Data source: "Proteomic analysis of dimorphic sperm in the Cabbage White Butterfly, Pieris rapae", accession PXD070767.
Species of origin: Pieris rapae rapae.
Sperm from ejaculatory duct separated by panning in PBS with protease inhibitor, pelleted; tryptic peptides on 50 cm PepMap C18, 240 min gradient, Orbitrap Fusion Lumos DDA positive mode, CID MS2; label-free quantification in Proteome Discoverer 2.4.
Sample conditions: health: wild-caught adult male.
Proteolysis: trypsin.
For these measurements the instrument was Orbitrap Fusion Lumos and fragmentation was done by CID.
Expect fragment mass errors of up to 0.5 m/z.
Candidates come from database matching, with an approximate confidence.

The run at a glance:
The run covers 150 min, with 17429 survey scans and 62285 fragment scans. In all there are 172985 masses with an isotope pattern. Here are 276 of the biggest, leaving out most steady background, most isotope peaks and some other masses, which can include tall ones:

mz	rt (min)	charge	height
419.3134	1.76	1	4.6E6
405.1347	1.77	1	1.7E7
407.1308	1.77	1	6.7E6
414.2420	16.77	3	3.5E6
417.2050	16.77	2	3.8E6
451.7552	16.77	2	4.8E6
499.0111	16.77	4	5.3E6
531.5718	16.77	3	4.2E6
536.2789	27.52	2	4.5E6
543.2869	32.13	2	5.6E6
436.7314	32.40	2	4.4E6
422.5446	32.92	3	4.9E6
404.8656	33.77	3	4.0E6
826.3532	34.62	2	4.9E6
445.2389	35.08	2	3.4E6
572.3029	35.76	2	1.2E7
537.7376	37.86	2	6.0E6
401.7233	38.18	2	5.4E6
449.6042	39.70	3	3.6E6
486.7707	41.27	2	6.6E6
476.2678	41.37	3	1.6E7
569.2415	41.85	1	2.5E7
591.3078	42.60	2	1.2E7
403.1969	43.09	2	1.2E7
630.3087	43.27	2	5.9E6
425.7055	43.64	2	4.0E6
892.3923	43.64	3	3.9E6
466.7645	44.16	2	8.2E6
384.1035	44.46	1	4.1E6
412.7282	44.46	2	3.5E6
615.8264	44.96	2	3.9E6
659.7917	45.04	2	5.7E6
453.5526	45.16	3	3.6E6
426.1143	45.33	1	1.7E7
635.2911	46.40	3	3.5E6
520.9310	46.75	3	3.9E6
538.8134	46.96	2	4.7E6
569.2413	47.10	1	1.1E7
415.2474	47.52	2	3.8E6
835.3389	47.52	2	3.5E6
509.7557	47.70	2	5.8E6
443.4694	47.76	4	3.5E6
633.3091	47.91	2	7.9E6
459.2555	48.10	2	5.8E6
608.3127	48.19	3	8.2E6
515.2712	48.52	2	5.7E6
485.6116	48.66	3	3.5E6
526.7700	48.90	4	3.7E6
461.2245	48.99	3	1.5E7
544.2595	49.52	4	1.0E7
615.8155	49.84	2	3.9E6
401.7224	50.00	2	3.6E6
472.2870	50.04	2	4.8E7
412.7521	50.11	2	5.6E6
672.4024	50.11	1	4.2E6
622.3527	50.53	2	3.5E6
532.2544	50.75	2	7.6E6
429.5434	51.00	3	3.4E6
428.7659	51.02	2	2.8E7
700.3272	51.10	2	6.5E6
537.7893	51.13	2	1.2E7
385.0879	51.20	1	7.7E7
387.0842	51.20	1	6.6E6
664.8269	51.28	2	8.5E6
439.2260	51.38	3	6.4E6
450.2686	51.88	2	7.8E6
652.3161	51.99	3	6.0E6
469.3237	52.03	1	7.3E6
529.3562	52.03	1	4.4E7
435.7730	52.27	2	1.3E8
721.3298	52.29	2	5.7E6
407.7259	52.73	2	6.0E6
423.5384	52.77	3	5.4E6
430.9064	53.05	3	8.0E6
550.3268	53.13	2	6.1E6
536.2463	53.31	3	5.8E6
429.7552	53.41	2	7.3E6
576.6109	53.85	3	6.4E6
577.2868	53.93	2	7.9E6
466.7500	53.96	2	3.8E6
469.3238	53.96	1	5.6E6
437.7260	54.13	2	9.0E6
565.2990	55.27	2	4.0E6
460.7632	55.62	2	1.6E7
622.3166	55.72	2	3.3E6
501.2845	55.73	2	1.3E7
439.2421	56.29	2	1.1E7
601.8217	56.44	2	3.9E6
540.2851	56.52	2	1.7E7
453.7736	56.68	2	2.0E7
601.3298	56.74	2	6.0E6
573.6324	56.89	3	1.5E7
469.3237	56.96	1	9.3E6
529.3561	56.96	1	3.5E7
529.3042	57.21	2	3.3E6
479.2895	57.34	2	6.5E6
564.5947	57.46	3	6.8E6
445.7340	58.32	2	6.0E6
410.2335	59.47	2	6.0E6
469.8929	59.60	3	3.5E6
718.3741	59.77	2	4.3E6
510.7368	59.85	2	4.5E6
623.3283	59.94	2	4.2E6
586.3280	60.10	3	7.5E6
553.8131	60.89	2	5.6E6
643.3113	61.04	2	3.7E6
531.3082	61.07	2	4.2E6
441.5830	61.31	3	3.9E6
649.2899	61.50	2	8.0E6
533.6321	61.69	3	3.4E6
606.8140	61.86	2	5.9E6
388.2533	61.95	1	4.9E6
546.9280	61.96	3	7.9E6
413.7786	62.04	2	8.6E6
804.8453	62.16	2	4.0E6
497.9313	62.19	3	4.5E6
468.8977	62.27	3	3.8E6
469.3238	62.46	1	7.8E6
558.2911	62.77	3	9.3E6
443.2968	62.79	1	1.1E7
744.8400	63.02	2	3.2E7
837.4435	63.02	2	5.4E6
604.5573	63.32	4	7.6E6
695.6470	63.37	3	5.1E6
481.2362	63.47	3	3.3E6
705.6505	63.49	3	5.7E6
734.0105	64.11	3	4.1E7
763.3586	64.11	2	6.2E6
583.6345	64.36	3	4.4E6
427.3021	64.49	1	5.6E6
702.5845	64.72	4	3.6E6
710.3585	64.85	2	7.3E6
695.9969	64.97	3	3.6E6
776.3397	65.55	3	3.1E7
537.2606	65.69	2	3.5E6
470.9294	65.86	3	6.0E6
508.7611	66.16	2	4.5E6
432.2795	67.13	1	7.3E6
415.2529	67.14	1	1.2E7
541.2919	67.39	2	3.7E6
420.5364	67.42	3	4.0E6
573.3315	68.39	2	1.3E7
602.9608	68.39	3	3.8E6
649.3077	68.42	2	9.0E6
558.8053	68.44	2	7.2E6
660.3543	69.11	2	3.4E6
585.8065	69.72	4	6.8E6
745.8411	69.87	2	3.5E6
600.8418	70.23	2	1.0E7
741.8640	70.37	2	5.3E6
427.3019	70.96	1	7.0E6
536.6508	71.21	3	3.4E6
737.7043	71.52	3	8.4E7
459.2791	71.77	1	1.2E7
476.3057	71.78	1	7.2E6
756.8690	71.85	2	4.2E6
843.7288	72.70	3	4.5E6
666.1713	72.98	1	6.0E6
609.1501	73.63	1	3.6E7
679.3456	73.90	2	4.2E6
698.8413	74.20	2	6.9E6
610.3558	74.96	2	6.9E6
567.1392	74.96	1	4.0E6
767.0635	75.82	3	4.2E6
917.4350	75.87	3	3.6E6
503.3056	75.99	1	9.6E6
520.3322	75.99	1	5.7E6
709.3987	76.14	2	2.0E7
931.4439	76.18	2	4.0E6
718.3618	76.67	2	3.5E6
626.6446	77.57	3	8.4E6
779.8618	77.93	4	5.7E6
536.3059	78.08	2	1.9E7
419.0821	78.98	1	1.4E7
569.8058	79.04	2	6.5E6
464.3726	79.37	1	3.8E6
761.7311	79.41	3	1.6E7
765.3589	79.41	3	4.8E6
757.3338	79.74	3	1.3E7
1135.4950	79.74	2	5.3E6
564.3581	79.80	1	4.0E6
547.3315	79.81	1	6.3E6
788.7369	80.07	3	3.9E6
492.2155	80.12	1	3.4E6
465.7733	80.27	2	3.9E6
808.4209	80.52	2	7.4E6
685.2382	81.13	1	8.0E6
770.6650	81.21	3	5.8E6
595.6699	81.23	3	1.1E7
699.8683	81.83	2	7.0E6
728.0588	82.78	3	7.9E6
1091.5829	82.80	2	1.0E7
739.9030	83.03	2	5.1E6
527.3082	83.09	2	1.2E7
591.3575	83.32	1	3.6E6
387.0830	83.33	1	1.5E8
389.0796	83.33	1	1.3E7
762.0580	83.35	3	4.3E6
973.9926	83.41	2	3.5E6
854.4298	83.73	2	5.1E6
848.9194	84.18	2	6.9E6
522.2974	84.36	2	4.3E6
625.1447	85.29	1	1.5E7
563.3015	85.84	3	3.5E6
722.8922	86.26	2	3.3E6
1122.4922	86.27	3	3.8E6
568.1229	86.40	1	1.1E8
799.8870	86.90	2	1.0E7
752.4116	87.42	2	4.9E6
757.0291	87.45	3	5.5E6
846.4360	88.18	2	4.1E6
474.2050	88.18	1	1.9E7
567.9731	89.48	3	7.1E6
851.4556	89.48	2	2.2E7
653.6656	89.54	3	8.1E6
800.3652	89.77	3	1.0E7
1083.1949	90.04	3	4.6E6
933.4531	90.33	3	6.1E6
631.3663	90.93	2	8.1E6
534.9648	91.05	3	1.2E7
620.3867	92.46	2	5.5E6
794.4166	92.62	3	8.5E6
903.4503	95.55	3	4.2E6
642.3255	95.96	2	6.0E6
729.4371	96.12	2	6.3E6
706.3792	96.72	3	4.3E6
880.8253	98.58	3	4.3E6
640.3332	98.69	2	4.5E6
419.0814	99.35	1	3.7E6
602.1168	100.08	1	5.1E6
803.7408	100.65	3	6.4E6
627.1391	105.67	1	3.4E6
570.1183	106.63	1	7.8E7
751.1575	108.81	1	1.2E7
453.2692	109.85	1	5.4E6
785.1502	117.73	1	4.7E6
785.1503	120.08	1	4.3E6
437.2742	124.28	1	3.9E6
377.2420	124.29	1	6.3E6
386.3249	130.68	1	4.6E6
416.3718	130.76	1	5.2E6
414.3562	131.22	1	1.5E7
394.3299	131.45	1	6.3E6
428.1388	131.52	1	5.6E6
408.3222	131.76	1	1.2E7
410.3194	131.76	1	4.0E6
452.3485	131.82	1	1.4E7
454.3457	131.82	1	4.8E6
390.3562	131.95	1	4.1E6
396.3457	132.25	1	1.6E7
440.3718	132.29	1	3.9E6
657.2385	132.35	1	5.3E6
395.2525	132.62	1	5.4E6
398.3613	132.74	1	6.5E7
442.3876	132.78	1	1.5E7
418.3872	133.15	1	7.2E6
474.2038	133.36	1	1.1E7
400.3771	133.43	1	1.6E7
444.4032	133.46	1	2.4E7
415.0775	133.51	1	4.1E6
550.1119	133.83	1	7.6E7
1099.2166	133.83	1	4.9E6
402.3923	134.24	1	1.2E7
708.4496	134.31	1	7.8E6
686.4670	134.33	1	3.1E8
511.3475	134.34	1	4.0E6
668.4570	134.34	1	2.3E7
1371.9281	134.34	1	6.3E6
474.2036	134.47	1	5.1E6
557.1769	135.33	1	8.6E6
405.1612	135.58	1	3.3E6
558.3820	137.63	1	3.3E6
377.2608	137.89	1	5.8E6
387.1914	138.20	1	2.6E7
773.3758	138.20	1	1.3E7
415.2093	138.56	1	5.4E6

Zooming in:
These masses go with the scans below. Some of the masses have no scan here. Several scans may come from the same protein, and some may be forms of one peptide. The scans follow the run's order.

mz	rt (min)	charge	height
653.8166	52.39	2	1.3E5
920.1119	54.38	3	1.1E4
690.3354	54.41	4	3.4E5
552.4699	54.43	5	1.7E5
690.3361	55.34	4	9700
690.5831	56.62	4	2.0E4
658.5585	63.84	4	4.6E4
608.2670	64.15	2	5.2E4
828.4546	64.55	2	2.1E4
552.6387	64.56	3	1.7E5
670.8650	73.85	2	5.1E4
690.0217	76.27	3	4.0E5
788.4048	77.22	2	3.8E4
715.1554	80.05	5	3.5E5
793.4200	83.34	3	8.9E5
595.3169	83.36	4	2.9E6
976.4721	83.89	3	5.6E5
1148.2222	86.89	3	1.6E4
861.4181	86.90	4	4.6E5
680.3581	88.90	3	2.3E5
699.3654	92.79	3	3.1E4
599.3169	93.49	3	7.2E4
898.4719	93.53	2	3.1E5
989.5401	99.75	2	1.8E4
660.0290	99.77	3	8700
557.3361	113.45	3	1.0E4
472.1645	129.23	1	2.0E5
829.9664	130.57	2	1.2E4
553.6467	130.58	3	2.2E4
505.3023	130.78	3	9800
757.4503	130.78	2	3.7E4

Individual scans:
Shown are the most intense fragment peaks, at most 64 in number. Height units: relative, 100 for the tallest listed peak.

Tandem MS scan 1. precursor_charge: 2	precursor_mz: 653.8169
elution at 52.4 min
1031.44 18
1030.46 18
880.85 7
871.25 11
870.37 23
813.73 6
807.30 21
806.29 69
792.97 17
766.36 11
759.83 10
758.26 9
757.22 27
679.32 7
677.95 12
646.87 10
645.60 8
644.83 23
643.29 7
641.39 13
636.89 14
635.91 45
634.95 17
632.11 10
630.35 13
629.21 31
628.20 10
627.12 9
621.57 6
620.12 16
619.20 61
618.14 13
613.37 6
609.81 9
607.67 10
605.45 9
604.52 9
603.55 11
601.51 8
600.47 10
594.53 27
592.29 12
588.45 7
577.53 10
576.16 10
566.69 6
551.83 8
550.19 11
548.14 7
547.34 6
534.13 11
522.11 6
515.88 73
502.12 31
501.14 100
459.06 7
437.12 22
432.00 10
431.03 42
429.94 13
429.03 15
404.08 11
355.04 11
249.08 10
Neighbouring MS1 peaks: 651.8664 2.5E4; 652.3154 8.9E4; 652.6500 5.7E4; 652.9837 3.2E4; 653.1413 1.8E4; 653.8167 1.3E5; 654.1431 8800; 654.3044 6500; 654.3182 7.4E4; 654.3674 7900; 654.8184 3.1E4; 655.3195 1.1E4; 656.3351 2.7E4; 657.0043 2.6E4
Potential peptides:
* YLC[+57.0215]IQQPPC[+57.0215]K - high
Identified fragments: 501.14 y4 | 515.88 y8 2+ | 806.29 b6 | 502.12 y4 isotope | 629.21 y5 | 757.22 y6 | 644.83 p-H2O 2+ | 870.37 y7 | 437.12 b3 | 807.30 b6 isotope | 1030.46 y8 | 630.35 y5 isotope | 550.19 b4 | 404.08 y3 | 871.25 y7 isotope | 249.08 a2 | 758.26 y6 isotope | 522.11 a4

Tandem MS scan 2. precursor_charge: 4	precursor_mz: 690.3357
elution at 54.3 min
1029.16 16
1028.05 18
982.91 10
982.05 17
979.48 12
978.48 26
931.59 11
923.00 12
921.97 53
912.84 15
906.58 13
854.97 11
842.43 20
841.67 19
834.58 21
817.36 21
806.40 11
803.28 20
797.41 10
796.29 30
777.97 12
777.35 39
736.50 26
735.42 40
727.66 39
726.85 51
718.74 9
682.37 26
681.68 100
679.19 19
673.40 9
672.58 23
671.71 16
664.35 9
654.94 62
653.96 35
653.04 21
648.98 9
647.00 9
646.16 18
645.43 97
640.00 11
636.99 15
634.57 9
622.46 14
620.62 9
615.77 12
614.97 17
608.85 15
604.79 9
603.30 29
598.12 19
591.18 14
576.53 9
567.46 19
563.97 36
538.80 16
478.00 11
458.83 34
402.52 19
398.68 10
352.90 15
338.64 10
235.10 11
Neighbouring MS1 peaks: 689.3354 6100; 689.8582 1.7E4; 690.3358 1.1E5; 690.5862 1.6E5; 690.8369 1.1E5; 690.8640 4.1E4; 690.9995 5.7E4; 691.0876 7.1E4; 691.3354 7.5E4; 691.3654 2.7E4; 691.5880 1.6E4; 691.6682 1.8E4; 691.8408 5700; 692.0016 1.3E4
Potential peptides:
* KEPHVIVLC[+57.0215]ETYYGDGTPTATNHR - high
Identified fragments: 645.43 y12 2+ | 654.94 b17 3+ | 921.97 y16 2+ | 726.85 y13 2+ | 735.42 b12 2+ | 777.35 y14 2+ | 563.97 y11 2+ or b14 3+ | 653.96 b11 2+ | 458.83 b8 2+ | 796.29 y7 | 603.30 b10 2+ | 682.37 y6-NH3 | 978.48 y17 2+ | 803.28 b7 | 598.12 y5 | 402.52 b7 2+ | 1028.05 y18 2+ | 982.05 b17 2+ | 538.80 b9 2+ | 352.90 b6 2+ | 591.18 b5 | 931.59 b16 2+ | 797.41 y7 isotope

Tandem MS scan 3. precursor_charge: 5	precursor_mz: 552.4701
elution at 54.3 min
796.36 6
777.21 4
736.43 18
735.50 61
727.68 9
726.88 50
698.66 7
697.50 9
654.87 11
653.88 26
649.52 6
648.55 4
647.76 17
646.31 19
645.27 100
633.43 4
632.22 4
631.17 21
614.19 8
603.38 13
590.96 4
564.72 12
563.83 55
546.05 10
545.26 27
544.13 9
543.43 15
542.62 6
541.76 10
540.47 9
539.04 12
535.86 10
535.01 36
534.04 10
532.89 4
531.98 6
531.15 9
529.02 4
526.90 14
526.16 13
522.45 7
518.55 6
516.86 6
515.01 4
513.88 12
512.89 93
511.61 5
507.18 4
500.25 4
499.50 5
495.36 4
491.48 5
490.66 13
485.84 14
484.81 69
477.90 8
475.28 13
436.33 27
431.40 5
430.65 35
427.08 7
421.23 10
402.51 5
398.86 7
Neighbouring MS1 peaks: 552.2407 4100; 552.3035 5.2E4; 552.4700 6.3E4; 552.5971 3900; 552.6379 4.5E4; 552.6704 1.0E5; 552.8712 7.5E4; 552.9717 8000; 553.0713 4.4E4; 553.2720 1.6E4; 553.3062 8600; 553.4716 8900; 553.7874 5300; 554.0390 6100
The same neutral mass as scan 2, at another charge and at about the same time. Shared peaks include that scan's b10 2+, b11 2+, b12 2+, y7, y12 2+ and y13 2+.
Potential peptides:
* KEPHVIVLC[+57.0215]ETYYGDGTPTATNHR - fairly high
Identified fragments: 645.27 y12 2+ | 735.50 b12 2+ | 726.88 y13 2+ | 430.65 y12 3+ | 653.88 b11 2+ | 603.38 b10 2+ | 475.28 b4-NH3 | 477.90 y9 2+ | 796.36 y7

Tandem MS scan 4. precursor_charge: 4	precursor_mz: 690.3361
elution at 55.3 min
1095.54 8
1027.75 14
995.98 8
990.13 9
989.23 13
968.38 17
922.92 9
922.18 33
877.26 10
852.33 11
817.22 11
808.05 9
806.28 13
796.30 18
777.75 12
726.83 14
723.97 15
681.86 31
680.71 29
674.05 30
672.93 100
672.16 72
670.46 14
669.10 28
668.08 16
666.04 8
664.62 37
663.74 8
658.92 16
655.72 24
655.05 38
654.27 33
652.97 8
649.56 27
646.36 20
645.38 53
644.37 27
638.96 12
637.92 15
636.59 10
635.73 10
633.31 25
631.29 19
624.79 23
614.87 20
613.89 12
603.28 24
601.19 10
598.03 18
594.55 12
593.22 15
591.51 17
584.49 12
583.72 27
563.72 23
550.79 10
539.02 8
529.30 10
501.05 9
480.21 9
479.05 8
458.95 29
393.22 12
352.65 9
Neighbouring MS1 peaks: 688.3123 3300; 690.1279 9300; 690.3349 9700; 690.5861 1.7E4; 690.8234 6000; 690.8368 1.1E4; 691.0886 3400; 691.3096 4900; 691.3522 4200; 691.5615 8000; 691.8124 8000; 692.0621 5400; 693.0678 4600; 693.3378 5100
The same neutral mass as scan 3, in a different charge state. Shared peaks include scan 3's b10 2+, b11 2+, y7 and y12 2+.
Potential peptides:
* KEPHVIVLC[+57.0215]ETYYGDGTPTATNHR - high
Identified fragments: 645.38 y12 2+ | 655.05 b17 3+ | 922.18 y16 2+ | 654.27 b11 2+ | 458.95 b8 2+ | 603.28 b10 2+ | 796.30 y7 | 591.51 b5 | 817.22 b13 2+

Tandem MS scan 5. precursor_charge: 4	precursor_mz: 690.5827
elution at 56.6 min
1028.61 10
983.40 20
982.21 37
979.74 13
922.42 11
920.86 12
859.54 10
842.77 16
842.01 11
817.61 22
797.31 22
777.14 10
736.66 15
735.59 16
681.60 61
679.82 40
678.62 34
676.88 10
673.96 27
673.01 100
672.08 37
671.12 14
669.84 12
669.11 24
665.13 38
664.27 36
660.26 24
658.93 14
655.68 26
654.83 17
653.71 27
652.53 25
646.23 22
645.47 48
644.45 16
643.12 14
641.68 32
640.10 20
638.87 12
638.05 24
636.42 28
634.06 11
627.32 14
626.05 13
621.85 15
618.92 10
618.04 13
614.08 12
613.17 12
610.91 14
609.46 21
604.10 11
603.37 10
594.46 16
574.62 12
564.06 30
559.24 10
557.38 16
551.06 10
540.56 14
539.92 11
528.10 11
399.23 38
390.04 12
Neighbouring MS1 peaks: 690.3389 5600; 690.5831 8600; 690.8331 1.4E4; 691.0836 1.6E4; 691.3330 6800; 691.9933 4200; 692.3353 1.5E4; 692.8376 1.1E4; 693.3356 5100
Compared with scan 2, the neutral mass is about 0.99 Da heavier. Recurring here: that scan's b10 2+, b12 2+ and b17 2+.
Potential peptides:
* KEPHVIVLC[+57.0215]ETYYGDGTPTATN[+0.9840]HR - medium
Identified fragments: 399.23 y7 2+ | 982.21 b17 2+ | 797.31 y7 | 735.59 b12 2+ | 922.42 y16 2+ or b16-H2O 2+ | 528.10 y4 | 603.37 b10 2+ | 1028.61 y18 2+

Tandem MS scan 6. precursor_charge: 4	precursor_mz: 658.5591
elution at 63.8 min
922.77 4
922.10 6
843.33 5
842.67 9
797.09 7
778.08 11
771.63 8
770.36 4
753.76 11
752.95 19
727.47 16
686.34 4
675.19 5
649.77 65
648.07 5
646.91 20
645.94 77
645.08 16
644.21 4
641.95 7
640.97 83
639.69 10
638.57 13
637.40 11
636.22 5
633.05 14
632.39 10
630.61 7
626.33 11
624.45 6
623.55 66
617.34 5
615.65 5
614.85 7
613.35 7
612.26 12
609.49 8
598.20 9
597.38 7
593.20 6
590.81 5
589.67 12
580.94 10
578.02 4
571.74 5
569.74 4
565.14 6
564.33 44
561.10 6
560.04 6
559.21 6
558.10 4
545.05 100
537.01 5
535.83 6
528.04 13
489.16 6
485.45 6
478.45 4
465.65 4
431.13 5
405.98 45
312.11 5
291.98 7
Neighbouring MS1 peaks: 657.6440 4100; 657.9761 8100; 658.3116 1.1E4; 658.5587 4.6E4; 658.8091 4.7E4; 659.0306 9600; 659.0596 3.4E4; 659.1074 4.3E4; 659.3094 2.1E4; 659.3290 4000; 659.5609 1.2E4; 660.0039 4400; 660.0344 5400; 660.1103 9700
Potential peptides:
* EPHVIVLC[+57.0215]ETYYGDGTPTATN[+0.9840]HR - fairly high
Identified fragments: 645.94 y12 2+ | 564.33 y11 2+ | 752.95 b12 2+ | 727.47 y13 2+ | 528.04 y4 | 589.67 b10 2+ | 778.08 y14 2+ | 842.67 y15 2+ | 312.11 y2

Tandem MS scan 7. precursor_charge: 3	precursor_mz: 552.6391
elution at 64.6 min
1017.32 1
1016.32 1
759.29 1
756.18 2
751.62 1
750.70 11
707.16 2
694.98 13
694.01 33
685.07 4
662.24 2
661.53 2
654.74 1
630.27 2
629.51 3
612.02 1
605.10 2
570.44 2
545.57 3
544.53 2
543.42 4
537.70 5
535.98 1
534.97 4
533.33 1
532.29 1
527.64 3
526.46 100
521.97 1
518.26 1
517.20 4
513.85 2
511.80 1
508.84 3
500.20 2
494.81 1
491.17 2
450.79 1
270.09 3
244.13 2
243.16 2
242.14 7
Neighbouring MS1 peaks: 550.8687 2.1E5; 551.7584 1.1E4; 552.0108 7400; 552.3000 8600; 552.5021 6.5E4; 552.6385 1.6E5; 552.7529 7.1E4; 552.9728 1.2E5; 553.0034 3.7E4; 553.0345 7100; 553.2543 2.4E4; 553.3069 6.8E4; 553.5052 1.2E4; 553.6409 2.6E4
Potential peptides:
* [+57.0215]-VLEKLPC[+57.0215]ELSSVPK - fairly high
Identified fragments: 694.01 y12 2+ | 750.70 y13 2+ | 242.14 a2 | 517.20 y5 | 629.51 y11 2+ | 508.84 y9 2+ | 270.09 b2 | 513.85 b8 2+ | 244.13 y2 | 518.26 y5 isotope

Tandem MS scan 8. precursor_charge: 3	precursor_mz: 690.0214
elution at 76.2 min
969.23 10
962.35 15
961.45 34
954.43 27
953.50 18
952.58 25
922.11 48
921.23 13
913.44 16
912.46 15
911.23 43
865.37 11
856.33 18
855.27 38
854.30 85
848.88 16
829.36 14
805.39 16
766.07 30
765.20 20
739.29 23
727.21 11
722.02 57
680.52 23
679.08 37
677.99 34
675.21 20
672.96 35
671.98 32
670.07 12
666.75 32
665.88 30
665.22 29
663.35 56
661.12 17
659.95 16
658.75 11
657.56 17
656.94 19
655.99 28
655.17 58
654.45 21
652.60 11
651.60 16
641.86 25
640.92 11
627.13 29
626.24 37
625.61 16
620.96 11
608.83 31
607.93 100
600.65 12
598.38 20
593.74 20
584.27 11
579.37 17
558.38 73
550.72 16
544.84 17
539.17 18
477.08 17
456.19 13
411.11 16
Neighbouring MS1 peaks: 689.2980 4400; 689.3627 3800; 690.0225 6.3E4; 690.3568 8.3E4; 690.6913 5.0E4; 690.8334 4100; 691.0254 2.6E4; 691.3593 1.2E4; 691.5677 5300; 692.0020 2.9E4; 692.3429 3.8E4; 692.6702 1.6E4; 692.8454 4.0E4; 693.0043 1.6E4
Potential peptides:
* LIDRPC[+57.0215]GVGFVDLSQYTK - high
Identified fragments: 607.93 b11 2+ | 854.30 y7 | 558.38 b10 2+ | 722.02 b13 2+ | 911.23 b8 or b16 2+ | 855.27 y7 isotope | 626.24 y5 | 961.45 b17 2+ | 665.22 b12 2+ | 739.29 y6 | 765.20 b14 2+ | 539.17 y4 | 657.56 y12 2+ | 579.37 y10 2+ | 411.11 y3 | 550.72 y9 2+ | 829.36 b15 2+ | 456.19 b8 2+

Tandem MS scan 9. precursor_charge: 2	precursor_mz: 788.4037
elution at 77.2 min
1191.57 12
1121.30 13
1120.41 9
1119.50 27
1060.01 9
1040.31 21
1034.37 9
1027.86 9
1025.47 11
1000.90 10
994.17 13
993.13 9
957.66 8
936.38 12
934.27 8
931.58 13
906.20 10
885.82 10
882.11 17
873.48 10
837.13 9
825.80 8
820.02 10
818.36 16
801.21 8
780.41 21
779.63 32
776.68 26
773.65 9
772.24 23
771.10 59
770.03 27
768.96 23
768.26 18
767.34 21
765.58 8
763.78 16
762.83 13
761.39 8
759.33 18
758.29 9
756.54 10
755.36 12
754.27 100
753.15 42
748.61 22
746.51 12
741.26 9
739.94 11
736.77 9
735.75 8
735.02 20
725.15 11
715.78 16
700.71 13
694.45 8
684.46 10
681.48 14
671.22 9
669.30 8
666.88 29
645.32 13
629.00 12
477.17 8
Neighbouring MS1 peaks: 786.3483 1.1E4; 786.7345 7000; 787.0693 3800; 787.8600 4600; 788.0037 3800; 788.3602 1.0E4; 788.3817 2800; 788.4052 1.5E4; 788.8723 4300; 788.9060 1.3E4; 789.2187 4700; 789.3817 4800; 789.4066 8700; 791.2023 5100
Potential peptides:
* IGNTAGMIDNIIESK - fairly high
Identified fragments: 779.63 p-H2O 2+ | 1119.50 y10 | 818.36 y7 | 931.58 y8 | 645.32 b7 | 873.48 b9 | 741.26 b8-NH3 | 758.29 b8 | 1120.41 y10 isotope

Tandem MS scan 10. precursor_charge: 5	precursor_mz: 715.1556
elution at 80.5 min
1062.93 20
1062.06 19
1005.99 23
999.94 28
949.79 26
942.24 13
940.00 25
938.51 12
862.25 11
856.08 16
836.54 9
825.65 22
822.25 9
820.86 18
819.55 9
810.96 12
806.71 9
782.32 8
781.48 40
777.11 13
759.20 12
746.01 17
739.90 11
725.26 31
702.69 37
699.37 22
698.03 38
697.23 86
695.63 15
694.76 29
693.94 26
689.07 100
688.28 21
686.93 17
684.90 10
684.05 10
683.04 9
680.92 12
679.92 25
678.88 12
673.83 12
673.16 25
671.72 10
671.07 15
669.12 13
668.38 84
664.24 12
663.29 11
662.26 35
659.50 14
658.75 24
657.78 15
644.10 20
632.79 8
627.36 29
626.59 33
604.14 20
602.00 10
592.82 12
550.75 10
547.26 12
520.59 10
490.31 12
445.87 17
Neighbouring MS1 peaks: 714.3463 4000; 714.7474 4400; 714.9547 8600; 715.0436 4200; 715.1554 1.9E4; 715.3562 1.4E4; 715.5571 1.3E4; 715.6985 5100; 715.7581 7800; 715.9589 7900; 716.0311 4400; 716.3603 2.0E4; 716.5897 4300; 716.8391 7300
Potential peptides:
* WSFDGSSTGQAKPEDSDTLLIPSAVYRDPFRK via the M+1 peak - fairly high
Identified fragments: 668.38 y11 2+ | 781.48 y13 2+ | 662.26 y5 | 626.59 b12 2+ | 1062.06 b20 2+ | 547.26 y4 | 663.29 y5 isotope | 739.90 b14 2+

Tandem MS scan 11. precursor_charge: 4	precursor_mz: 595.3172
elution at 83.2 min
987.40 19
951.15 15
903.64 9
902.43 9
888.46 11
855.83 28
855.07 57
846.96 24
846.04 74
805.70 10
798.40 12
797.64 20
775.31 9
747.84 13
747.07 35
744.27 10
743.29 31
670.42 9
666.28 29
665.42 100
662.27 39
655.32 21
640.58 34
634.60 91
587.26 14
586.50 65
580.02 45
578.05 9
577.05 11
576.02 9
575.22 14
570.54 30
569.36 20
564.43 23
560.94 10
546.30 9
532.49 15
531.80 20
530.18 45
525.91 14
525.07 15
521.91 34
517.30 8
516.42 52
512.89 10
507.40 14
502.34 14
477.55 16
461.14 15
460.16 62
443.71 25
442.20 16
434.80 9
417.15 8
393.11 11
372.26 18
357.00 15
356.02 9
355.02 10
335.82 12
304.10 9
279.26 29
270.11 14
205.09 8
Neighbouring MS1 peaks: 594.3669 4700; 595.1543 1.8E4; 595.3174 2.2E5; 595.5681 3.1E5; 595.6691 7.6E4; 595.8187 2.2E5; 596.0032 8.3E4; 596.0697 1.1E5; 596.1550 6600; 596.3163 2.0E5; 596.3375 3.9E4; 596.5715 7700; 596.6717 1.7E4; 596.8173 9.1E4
Potential peptides:
* RTTTPLDTYFNHYINLPLAK - high
Identified fragments: 665.42 y11 2+ | 460.16 b4 | 855.07 y14 2+ | 747.07 y12 2+ | 640.58 y16 3+ | 570.54 y14 3+ | 279.26 b5 2+ | 443.71 b8 2+ | 655.32 y6 | 797.64 y13 2+ | 442.20 b4-H2O | 461.14 b4 isotope | 335.82 b6 2+ | 670.42 b6

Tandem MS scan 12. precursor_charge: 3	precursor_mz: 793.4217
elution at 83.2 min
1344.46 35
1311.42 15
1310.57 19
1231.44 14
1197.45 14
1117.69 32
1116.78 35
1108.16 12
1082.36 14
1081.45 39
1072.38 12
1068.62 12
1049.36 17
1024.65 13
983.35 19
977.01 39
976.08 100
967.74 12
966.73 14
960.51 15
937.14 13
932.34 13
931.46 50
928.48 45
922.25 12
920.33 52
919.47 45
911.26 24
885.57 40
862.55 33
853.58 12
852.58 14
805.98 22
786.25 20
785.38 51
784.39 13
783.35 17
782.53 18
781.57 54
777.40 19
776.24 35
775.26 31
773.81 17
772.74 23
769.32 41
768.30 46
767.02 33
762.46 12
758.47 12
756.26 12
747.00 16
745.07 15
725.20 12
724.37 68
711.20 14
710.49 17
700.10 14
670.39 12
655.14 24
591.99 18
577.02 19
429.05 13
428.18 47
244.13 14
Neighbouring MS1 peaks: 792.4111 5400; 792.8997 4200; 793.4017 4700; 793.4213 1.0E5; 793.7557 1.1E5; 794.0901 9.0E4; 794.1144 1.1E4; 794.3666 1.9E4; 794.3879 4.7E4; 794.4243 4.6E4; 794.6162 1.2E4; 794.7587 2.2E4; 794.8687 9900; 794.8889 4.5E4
Same neutral mass as scan 11, in a different charge state and at about the same time. The peaks in common include that scan's b6, y6 and y12 2+.
Potential peptides:
* RTTTPLDTYFNHYINLPLAK - high
Identified fragments: 976.08 b16 2+ | 724.37 b12 2+ | 785.38 b7 | 931.46 y8 | 428.18 y4 | 768.30 y7 | 919.47 b15 2+ | 1081.45 b18 2+ | 1116.78 b19 2+ | 862.55 b14 2+ | 655.14 y6 | 805.98 b13 2+ | 786.25 b7 isotope | 1310.57 b11 | 591.99 y10 2+ | 1049.36 b9 | 747.00 y12 2+ | 1311.42 b11 isotope | 429.05 y4 isotope | 1024.65 b17 2+ | 932.34 y8 isotope | 670.39 b6 | 1068.62 y9

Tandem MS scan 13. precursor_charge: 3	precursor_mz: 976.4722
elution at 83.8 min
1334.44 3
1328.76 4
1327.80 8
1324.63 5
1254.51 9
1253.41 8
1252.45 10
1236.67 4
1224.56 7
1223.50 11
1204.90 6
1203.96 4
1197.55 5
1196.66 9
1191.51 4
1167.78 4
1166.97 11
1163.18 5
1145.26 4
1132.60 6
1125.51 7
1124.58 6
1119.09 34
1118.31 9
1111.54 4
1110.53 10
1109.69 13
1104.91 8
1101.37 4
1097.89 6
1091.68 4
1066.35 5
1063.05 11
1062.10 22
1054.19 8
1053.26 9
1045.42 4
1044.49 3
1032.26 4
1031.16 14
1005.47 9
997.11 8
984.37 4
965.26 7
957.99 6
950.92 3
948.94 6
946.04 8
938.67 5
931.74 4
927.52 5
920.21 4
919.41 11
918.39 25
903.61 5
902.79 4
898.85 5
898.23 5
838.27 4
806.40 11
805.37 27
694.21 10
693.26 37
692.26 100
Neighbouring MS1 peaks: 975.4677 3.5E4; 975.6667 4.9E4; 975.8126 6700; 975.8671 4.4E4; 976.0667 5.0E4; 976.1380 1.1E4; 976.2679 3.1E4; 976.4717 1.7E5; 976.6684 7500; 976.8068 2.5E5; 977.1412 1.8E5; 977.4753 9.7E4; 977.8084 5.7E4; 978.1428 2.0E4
Potential peptides:
* WSFDGSSTGQAKPEDSDTLLIPSAVYR - high
Identified fragments: 692.26 y6 | 693.26 y6 isotope | 805.37 y7 | 918.39 y8 | 1062.10 b20 2+ | 806.40 y7 isotope | 1166.97 b22 2+ | 919.41 y8 isotope | 1252.45 b12 | 1196.66 y23 2+ | 1005.47 b19 2+ | 1053.26 b10 | 1118.31 b21 2+ | 1254.51 y24 2+ | 1327.80 y25 2+ | 1054.19 b10 isotope | 1253.41 b12 isotope | 1132.60 y10 | 898.23 b17 2+

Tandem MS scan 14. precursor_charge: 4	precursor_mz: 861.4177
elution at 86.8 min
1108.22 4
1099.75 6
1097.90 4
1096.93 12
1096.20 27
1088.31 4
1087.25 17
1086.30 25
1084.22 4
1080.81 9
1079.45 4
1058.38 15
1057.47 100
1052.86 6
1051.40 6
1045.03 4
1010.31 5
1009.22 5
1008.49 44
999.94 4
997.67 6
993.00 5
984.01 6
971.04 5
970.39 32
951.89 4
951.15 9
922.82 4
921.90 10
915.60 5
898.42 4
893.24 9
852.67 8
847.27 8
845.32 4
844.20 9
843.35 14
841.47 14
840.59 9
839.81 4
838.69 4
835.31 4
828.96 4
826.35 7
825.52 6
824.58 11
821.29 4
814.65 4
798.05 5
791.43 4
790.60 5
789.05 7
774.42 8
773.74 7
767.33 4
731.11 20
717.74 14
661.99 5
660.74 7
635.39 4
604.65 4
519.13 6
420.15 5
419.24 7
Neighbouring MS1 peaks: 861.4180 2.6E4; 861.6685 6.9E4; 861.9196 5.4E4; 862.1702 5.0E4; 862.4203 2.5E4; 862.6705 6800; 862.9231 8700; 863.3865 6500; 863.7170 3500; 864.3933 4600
Potential peptides:
* WSFDGSSTGQAKPEDSDTLLIPSAVYRDPFR - high
Identified fragments: 1057.47 y29 3+ | 1008.49 y28 3+ | 1096.20 y19 2+ | 1086.30 y30 3+ | 731.11 y19 3+ or b14-H2O 2+ | 717.74 y12 2+ | 824.58 y14 2+ | 921.90 y25 3+ | 951.15 y26 3+ | 893.24 y24 3+ | 419.24 y3 | 898.42 b17 2+ | 767.33 b7

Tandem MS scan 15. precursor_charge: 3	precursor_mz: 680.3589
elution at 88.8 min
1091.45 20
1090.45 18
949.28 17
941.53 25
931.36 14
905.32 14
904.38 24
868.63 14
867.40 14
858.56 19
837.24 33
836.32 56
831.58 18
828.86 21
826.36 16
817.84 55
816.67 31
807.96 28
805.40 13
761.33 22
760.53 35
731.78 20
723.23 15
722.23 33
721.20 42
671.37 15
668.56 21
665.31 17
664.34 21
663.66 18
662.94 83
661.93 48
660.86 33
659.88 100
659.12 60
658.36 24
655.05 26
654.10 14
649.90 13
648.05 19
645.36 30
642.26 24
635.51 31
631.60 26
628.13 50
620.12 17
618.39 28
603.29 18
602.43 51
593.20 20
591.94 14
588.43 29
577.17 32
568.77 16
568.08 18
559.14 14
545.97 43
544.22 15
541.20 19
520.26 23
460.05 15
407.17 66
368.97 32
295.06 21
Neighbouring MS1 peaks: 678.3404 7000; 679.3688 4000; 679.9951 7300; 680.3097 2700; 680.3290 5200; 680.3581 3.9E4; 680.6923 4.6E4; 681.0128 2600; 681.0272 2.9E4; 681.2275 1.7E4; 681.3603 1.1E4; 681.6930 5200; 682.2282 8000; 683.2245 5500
Potential peptides:
* DKILATYVWIDGSGITMR - high
Identified fragments: 659.88 b11 2+ | 407.17 y3 | 836.32 y8 | 602.43 b10 2+ | 545.97 b9 2+ | 721.20 y7 | 760.53 b14 2+ | 837.24 y8 isotope | 577.17 y5 | 816.67 b15 2+ | 807.96 b15-H2O 2+ | 642.26 b6 | 904.38 b8 | 520.26 y4 | 664.34 y6 | 731.78 b13 2+ | 858.56 b16-H2O 2+ | 541.20 b5 | 1090.45 b9 | 568.08 y10 2+ | 949.28 y9 | 867.40 b16 2+ | 905.32 b8 isotope | 559.14 y5-H2O or y10-H2O 2+ | 805.40 b7

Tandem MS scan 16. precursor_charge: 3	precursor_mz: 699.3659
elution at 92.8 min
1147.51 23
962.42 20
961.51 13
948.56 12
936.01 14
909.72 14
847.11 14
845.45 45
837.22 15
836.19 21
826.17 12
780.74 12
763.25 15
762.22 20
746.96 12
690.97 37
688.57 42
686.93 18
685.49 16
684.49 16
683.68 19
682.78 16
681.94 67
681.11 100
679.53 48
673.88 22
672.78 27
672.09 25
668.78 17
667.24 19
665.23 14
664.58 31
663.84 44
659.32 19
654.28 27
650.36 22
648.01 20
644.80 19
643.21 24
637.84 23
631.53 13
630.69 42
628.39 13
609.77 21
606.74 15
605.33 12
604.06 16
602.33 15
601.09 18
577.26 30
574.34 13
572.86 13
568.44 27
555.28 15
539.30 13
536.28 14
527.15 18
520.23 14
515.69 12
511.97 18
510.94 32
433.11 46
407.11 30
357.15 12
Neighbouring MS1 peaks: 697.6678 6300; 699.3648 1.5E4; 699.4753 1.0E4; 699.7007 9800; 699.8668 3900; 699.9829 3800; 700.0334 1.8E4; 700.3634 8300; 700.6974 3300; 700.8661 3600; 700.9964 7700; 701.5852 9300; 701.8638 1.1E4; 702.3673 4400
Against scan 15, this peptide measures about 57.02 Da heavier. The peaks in common include scan 15's y3, y4, y5 and y10 2+. Moved by the same mass, divided by the ion's charge: scan 15's b9 to 1147.51, b9 2+ to 574.34, b10 2+ to 630.69, b11 2+ to 688.57, b15 2+ to 845.45.
Potential peptides:
* [+57.0215]-DKILATYVWIDGSGITMR - medium
Identified fragments: 679.53 b11-H2O 2+ | 845.45 b15 2+ | 630.69 b10 2+ | 688.57 b11 2+ | 407.11 y3 | 577.26 y5 | 568.44 y10 2+ | 1147.51 b9 | 962.42 y17 2+ | 527.15 b4 | 520.23 y4 | 574.34 b9 2+ | 961.51 b8 or b17 2+

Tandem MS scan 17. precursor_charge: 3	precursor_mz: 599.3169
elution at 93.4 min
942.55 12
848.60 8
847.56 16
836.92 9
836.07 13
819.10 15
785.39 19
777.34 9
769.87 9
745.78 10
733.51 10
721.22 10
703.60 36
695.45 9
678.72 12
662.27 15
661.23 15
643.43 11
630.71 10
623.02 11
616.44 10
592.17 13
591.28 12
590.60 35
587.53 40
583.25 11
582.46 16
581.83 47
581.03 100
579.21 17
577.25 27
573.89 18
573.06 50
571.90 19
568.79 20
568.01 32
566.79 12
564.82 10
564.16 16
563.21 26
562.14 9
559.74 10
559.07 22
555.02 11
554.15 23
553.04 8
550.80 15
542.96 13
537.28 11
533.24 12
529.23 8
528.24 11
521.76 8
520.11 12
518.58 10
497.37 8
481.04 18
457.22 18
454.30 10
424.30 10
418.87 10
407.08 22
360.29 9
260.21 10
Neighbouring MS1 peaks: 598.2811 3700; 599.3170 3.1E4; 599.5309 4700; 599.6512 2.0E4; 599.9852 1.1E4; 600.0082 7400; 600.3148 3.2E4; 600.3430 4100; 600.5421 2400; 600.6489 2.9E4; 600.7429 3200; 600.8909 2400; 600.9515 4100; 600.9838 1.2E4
Relative to scan 15, this peptide measures about 243.13 Da lighter. Shared peaks include that scan's y3, y4, y5, y7 and y10 2+. Shifted by that mass, divided by the ion's charge: that scan's b7 to 562.14 (b5 here), b8 to 661.23 (b6 here), b10 2+ to 481.04 (b8 2+ here), b15 2+ to 695.45 (b13 2+ here), b16 2+ to 745.78 (b14 2+ here).
Potential peptides:
* ILATYVWIDGSGITMR - high
Identified fragments: 568.01 y10 2+ | 577.25 y5 | 407.08 y3 | 785.39 y14 2+ | 481.04 b8 2+ | 661.23 b6 | 520.11 y4 | 566.79 b10 2+ | 721.22 y7 | 418.87 y8 2+ | 745.78 b14 2+ | 695.45 b13 2+ | 562.14 b5

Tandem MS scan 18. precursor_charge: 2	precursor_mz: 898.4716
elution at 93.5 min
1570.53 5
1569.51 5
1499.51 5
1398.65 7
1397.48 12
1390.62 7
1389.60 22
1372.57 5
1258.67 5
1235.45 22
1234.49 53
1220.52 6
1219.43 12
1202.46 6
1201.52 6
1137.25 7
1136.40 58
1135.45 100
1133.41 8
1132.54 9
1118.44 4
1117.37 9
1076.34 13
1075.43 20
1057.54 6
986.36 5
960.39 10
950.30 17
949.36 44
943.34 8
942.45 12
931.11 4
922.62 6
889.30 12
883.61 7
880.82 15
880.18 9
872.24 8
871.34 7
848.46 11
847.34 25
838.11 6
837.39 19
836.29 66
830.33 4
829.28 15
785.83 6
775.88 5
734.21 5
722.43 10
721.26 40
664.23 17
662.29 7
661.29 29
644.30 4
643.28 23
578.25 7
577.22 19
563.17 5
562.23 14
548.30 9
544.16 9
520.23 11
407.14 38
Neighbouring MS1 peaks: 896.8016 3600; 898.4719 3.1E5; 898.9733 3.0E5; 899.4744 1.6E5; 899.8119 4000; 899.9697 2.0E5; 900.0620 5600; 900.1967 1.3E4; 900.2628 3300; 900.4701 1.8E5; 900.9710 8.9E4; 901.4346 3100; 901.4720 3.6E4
The same neutral mass as scan 17, at another charge and at about the same time. The peaks in common include scan 17's b5, b6, y3, y4, y5 and y7.
Potential peptides:
* ILATYVWIDGSGITMR - high
Identified fragments: 1135.45 y10 | 836.29 y8 | 1136.40 y10 isotope | 1234.49 y11 | 949.36 y9 | 721.26 y7 | 407.14 y3 | 661.29 b6 | 847.34 b7 | 643.28 b6-H2O | 1235.45 y11 isotope | 1389.60 b13 | 1075.43 b9 | 837.39 y8 isotope | 577.22 y5 | 950.30 y9 isotope | 664.23 y6 | 829.28 b7-H2O | 562.23 b5 | 1076.34 b9 isotope | 889.30 p-H2O 2+ | 942.45 b8-H2O | 1219.43 b11 | 1397.48 y12 | 520.23 y4 | 848.46 b7 isotope | 960.39 b8 | 722.43 y7 isotope | 1117.37 y10-H2O | 1132.54 b10 | 544.16 b5-H2O | 943.34 b8-H2O isotope | 1398.65 y12 isotope | 662.29 b6 isotope | 578.25 y5 isotope | 1390.62 b13 isotope | 1202.46 b11-NH3 | 1057.54 b9-H2O | 1220.52 b11 isotope | 1201.52 b11-H2O | 1372.57 b13-NH3 | 563.17 b5 isotope | 1258.67 b12-H2O

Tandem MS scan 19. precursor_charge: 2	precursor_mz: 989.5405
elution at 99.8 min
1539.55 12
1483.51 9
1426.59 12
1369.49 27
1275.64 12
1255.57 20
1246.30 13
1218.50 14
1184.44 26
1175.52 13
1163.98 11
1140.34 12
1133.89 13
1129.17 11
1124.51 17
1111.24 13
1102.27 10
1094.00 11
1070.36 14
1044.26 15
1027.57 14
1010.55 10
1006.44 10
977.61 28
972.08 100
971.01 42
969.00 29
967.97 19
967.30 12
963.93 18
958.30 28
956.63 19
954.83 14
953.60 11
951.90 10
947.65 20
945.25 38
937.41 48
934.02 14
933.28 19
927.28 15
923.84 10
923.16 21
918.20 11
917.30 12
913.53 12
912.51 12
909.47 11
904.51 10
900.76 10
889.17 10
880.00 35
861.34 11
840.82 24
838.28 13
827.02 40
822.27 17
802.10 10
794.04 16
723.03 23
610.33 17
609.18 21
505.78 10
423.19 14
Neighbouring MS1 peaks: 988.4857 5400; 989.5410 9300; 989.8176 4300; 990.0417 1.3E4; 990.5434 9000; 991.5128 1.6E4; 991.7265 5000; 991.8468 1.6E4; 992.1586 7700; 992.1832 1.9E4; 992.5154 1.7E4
Potential peptides:
* VLIIGGGIANFTNVADTFR - high
Identified fragments: 827.02 y16 2+ | 1369.49 b14 | 1184.44 y10 | 609.18 y5 | 923.16 y8 | 1255.57 y11 | 822.27 y7 | 423.19 y3 | 1070.36 y9 | 1539.55 y15

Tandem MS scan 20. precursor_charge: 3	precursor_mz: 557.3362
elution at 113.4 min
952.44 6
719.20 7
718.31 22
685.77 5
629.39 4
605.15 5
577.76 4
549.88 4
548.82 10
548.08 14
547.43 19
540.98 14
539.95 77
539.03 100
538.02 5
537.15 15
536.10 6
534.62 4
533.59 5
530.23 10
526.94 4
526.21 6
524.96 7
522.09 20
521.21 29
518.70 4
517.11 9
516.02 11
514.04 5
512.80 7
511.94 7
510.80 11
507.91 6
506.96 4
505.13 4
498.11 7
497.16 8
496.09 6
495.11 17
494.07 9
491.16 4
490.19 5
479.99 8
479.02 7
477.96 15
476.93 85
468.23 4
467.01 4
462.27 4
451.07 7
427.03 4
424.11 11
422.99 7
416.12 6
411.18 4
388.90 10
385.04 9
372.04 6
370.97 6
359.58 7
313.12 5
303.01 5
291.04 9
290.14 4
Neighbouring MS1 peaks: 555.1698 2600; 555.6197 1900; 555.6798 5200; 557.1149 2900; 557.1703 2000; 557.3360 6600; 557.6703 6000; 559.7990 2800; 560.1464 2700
Potential peptides: no confident match

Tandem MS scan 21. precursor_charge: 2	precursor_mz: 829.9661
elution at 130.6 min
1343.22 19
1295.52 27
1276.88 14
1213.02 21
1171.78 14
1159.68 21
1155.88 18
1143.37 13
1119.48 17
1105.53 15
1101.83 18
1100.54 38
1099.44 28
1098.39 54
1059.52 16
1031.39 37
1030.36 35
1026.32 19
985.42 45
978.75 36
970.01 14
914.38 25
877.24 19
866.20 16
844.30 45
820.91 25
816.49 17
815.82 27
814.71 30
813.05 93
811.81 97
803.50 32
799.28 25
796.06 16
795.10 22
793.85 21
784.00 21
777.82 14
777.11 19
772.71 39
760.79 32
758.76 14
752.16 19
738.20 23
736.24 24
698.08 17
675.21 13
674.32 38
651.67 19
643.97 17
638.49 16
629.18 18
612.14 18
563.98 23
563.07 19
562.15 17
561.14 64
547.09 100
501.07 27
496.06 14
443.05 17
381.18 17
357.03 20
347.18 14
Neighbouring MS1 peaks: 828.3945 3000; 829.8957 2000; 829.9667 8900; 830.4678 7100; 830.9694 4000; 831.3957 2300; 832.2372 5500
Potential peptides:
* DLISSIVSGLLTIGDR - fairly high
Identified fragments: 561.14 y5 | 1098.39 b11 | 985.42 b10 | 844.30 y8 | 772.71 y15 2+ | 674.32 y6 | 1030.36 y10 | 1099.44 b11 isotope | 914.38 y9-NH3 | 820.91 p-H2O 2+ | 629.18 b6 | 443.05 y4-NH3 | 562.15 y5 isotope | 347.18 y3 | 1143.37 y11 | 675.21 y6 isotope

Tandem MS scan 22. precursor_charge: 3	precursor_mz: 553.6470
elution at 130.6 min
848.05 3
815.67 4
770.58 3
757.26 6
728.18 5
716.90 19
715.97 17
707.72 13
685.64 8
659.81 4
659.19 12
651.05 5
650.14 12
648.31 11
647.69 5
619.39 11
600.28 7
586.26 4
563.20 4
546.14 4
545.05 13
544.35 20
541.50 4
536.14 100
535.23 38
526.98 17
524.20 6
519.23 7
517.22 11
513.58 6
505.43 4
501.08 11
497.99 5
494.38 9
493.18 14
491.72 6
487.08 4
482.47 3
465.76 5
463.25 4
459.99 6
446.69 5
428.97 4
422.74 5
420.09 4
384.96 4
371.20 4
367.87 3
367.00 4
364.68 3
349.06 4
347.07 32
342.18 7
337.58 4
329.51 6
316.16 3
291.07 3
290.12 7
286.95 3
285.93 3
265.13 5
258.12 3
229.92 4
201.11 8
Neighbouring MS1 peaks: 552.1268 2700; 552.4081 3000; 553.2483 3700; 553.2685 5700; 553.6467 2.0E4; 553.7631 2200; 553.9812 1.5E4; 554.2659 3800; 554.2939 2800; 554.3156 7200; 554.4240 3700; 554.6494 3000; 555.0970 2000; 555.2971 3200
Potential peptides:
* DLISSIVSGLLTIGDR - high
Identified fragments: 347.07 y3 | 544.35 y5-NH3 | 715.97 y14 2+ | 493.18 b10 2+ | 659.19 y13 2+ | 201.11 a2 | 342.18 b3 | 290.12 y2 | 422.74 y8 2+

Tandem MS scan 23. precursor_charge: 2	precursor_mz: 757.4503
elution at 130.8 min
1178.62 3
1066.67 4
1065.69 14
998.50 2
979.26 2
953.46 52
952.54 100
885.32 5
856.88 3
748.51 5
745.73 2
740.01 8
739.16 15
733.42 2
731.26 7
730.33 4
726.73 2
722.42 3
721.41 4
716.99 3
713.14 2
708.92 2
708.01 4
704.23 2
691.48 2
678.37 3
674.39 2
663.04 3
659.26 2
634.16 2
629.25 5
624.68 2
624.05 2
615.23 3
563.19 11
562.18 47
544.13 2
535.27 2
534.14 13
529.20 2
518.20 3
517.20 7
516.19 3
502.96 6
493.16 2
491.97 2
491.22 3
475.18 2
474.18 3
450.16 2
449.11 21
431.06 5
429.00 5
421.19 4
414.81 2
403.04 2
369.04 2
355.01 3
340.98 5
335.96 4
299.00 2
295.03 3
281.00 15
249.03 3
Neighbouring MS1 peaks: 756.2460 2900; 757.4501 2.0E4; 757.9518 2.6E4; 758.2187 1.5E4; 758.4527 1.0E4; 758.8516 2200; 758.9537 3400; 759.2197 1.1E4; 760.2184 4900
Potential peptides:
* N[+0.9840]GYLIPLLIDLLR - fairly high
Identified fragments: 952.54 y8 | 953.46 y8 isotope | 562.18 b5 | 449.11 b4 | 1065.69 y9 | 534.14 a5 | 563.19 b5 isotope | 885.32 b8 | 629.25 y5 | 431.06 b4-H2O | 748.51 p-H2O 2+ | 1066.67 y9 isotope | 335.96 b3 | 421.19 a4 | 1178.62 y10 | 516.19 y4 | 659.26 b6 | 450.16 b4 isotope

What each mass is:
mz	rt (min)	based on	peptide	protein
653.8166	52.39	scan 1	YLC[+57.0215]IQQPPC[+57.0215]K	Peptidase S1 domain-containing protein (A0A821TSI7)
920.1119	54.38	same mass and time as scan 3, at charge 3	KEPHVIVLC[+57.0215]ETYYGDGTPTATNHR	glutamine synthetase (A0A220K8L0)
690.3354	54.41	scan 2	KEPHVIVLC[+57.0215]ETYYGDGTPTATNHR	glutamine synthetase (A0A220K8L0)
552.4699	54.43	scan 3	KEPHVIVLC[+57.0215]ETYYGDGTPTATNHR	glutamine synthetase (A0A220K8L0)
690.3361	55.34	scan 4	KEPHVIVLC[+57.0215]ETYYGDGTPTATNHR	glutamine synthetase (A0A220K8L0)
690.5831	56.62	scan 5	KEPHVIVLC[+57.0215]ETYYGDGTPTATN[+0.9840]HR (uncertain)	glutamine synthetase (A0A220K8L0), if the peptide is right
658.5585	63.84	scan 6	EPHVIVLC[+57.0215]ETYYGDGTPTATN[+0.9840]HR	glutamine synthetase (A0A220K8L0)
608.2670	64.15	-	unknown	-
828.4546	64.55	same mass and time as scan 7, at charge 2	[+57.0215]-VLEKLPC[+57.0215]ELSSVPK	glutamine synthetase (A0A220K8L0)
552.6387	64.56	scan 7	[+57.0215]-VLEKLPC[+57.0215]ELSSVPK	glutamine synthetase (A0A220K8L0)
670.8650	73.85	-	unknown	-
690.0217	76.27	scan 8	LIDRPC[+57.0215]GVGFVDLSQYTK	Peptidase S1 domain-containing protein (A0A821TSI7)
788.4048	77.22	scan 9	IGNTAGMIDNIIESK	ATP-citrate synthase (A0A9P0XDP6)
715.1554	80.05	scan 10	WSFDGSSTGQAKPEDSDTLLIPSAVYRDPFRK via the M+1 peak	glutamine synthetase (A0A220K8L0)
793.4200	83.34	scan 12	RTTTPLDTYFNHYINLPLAK	glutamine synthetase (A0A220K8L0)
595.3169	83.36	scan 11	RTTTPLDTYFNHYINLPLAK	glutamine synthetase (A0A220K8L0)
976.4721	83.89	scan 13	WSFDGSSTGQAKPEDSDTLLIPSAVYR	glutamine synthetase (A0A220K8L0)
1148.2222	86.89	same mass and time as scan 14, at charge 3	WSFDGSSTGQAKPEDSDTLLIPSAVYRDPFR	glutamine synthetase (A0A220K8L0)
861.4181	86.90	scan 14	WSFDGSSTGQAKPEDSDTLLIPSAVYRDPFR	glutamine synthetase (A0A220K8L0)
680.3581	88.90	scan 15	DKILATYVWIDGSGITMR	glutamine synthetase (A0A220K8L0)
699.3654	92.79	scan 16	[+57.0215]-DKILATYVWIDGSGITMR (uncertain)	glutamine synthetase (A0A220K8L0), if the peptide is right
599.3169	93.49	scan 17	ILATYVWIDGSGITMR	glutamine synthetase (A0A220K8L0)
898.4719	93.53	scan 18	ILATYVWIDGSGITMR	glutamine synthetase (A0A220K8L0)
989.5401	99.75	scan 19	VLIIGGGIANFTNVADTFR	ATP-citrate synthase (A0A9P0XDP6)
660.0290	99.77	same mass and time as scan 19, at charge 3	VLIIGGGIANFTNVADTFR	ATP-citrate synthase (A0A9P0XDP6)
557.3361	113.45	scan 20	unknown	-
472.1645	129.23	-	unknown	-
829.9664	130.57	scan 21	DLISSIVSGLLTIGDR	ATP-citrate synthase (A0A9P0XDP6)
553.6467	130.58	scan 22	DLISSIVSGLLTIGDR	ATP-citrate synthase (A0A9P0XDP6)
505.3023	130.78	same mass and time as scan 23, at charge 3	N[+0.9840]GYLIPLLIDLLR	Peptidase S1 domain-containing protein (A0A821TSI7)
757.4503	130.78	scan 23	N[+0.9840]GYLIPLLIDLLR	Peptidase S1 domain-containing protein (A0A821TSI7)

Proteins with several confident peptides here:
- Scans 1, 8 and 23: 3 peptides of Peptidase S1 domain-containing protein (PMACD_LOCUS9467, A0A821TSI7, Pieris macdunnoughi). These scans cover residues 165-177, 198-207 and 237-254 of its 299 residues.
- Scans 2, 3, 4, 6, 7, 10, 11, 12, 13, 14, 15, 17 and 18: 9 peptides of glutamine synthetase (A0A220K8L0, Pieris rapae). These scans cover residues 51-88 and 93-161 of its 409 residues. Scans 5 and 16 may belong here too.
- Scans 9, 19, 21 and 22: 3 peptides of ATP-citrate synthase (PIBRA_LOCUS10658, A0A9P0XDP6, Pieris brassicae). These scans cover residues 337-355, 625-639 and 908-923 of its 1087 residues.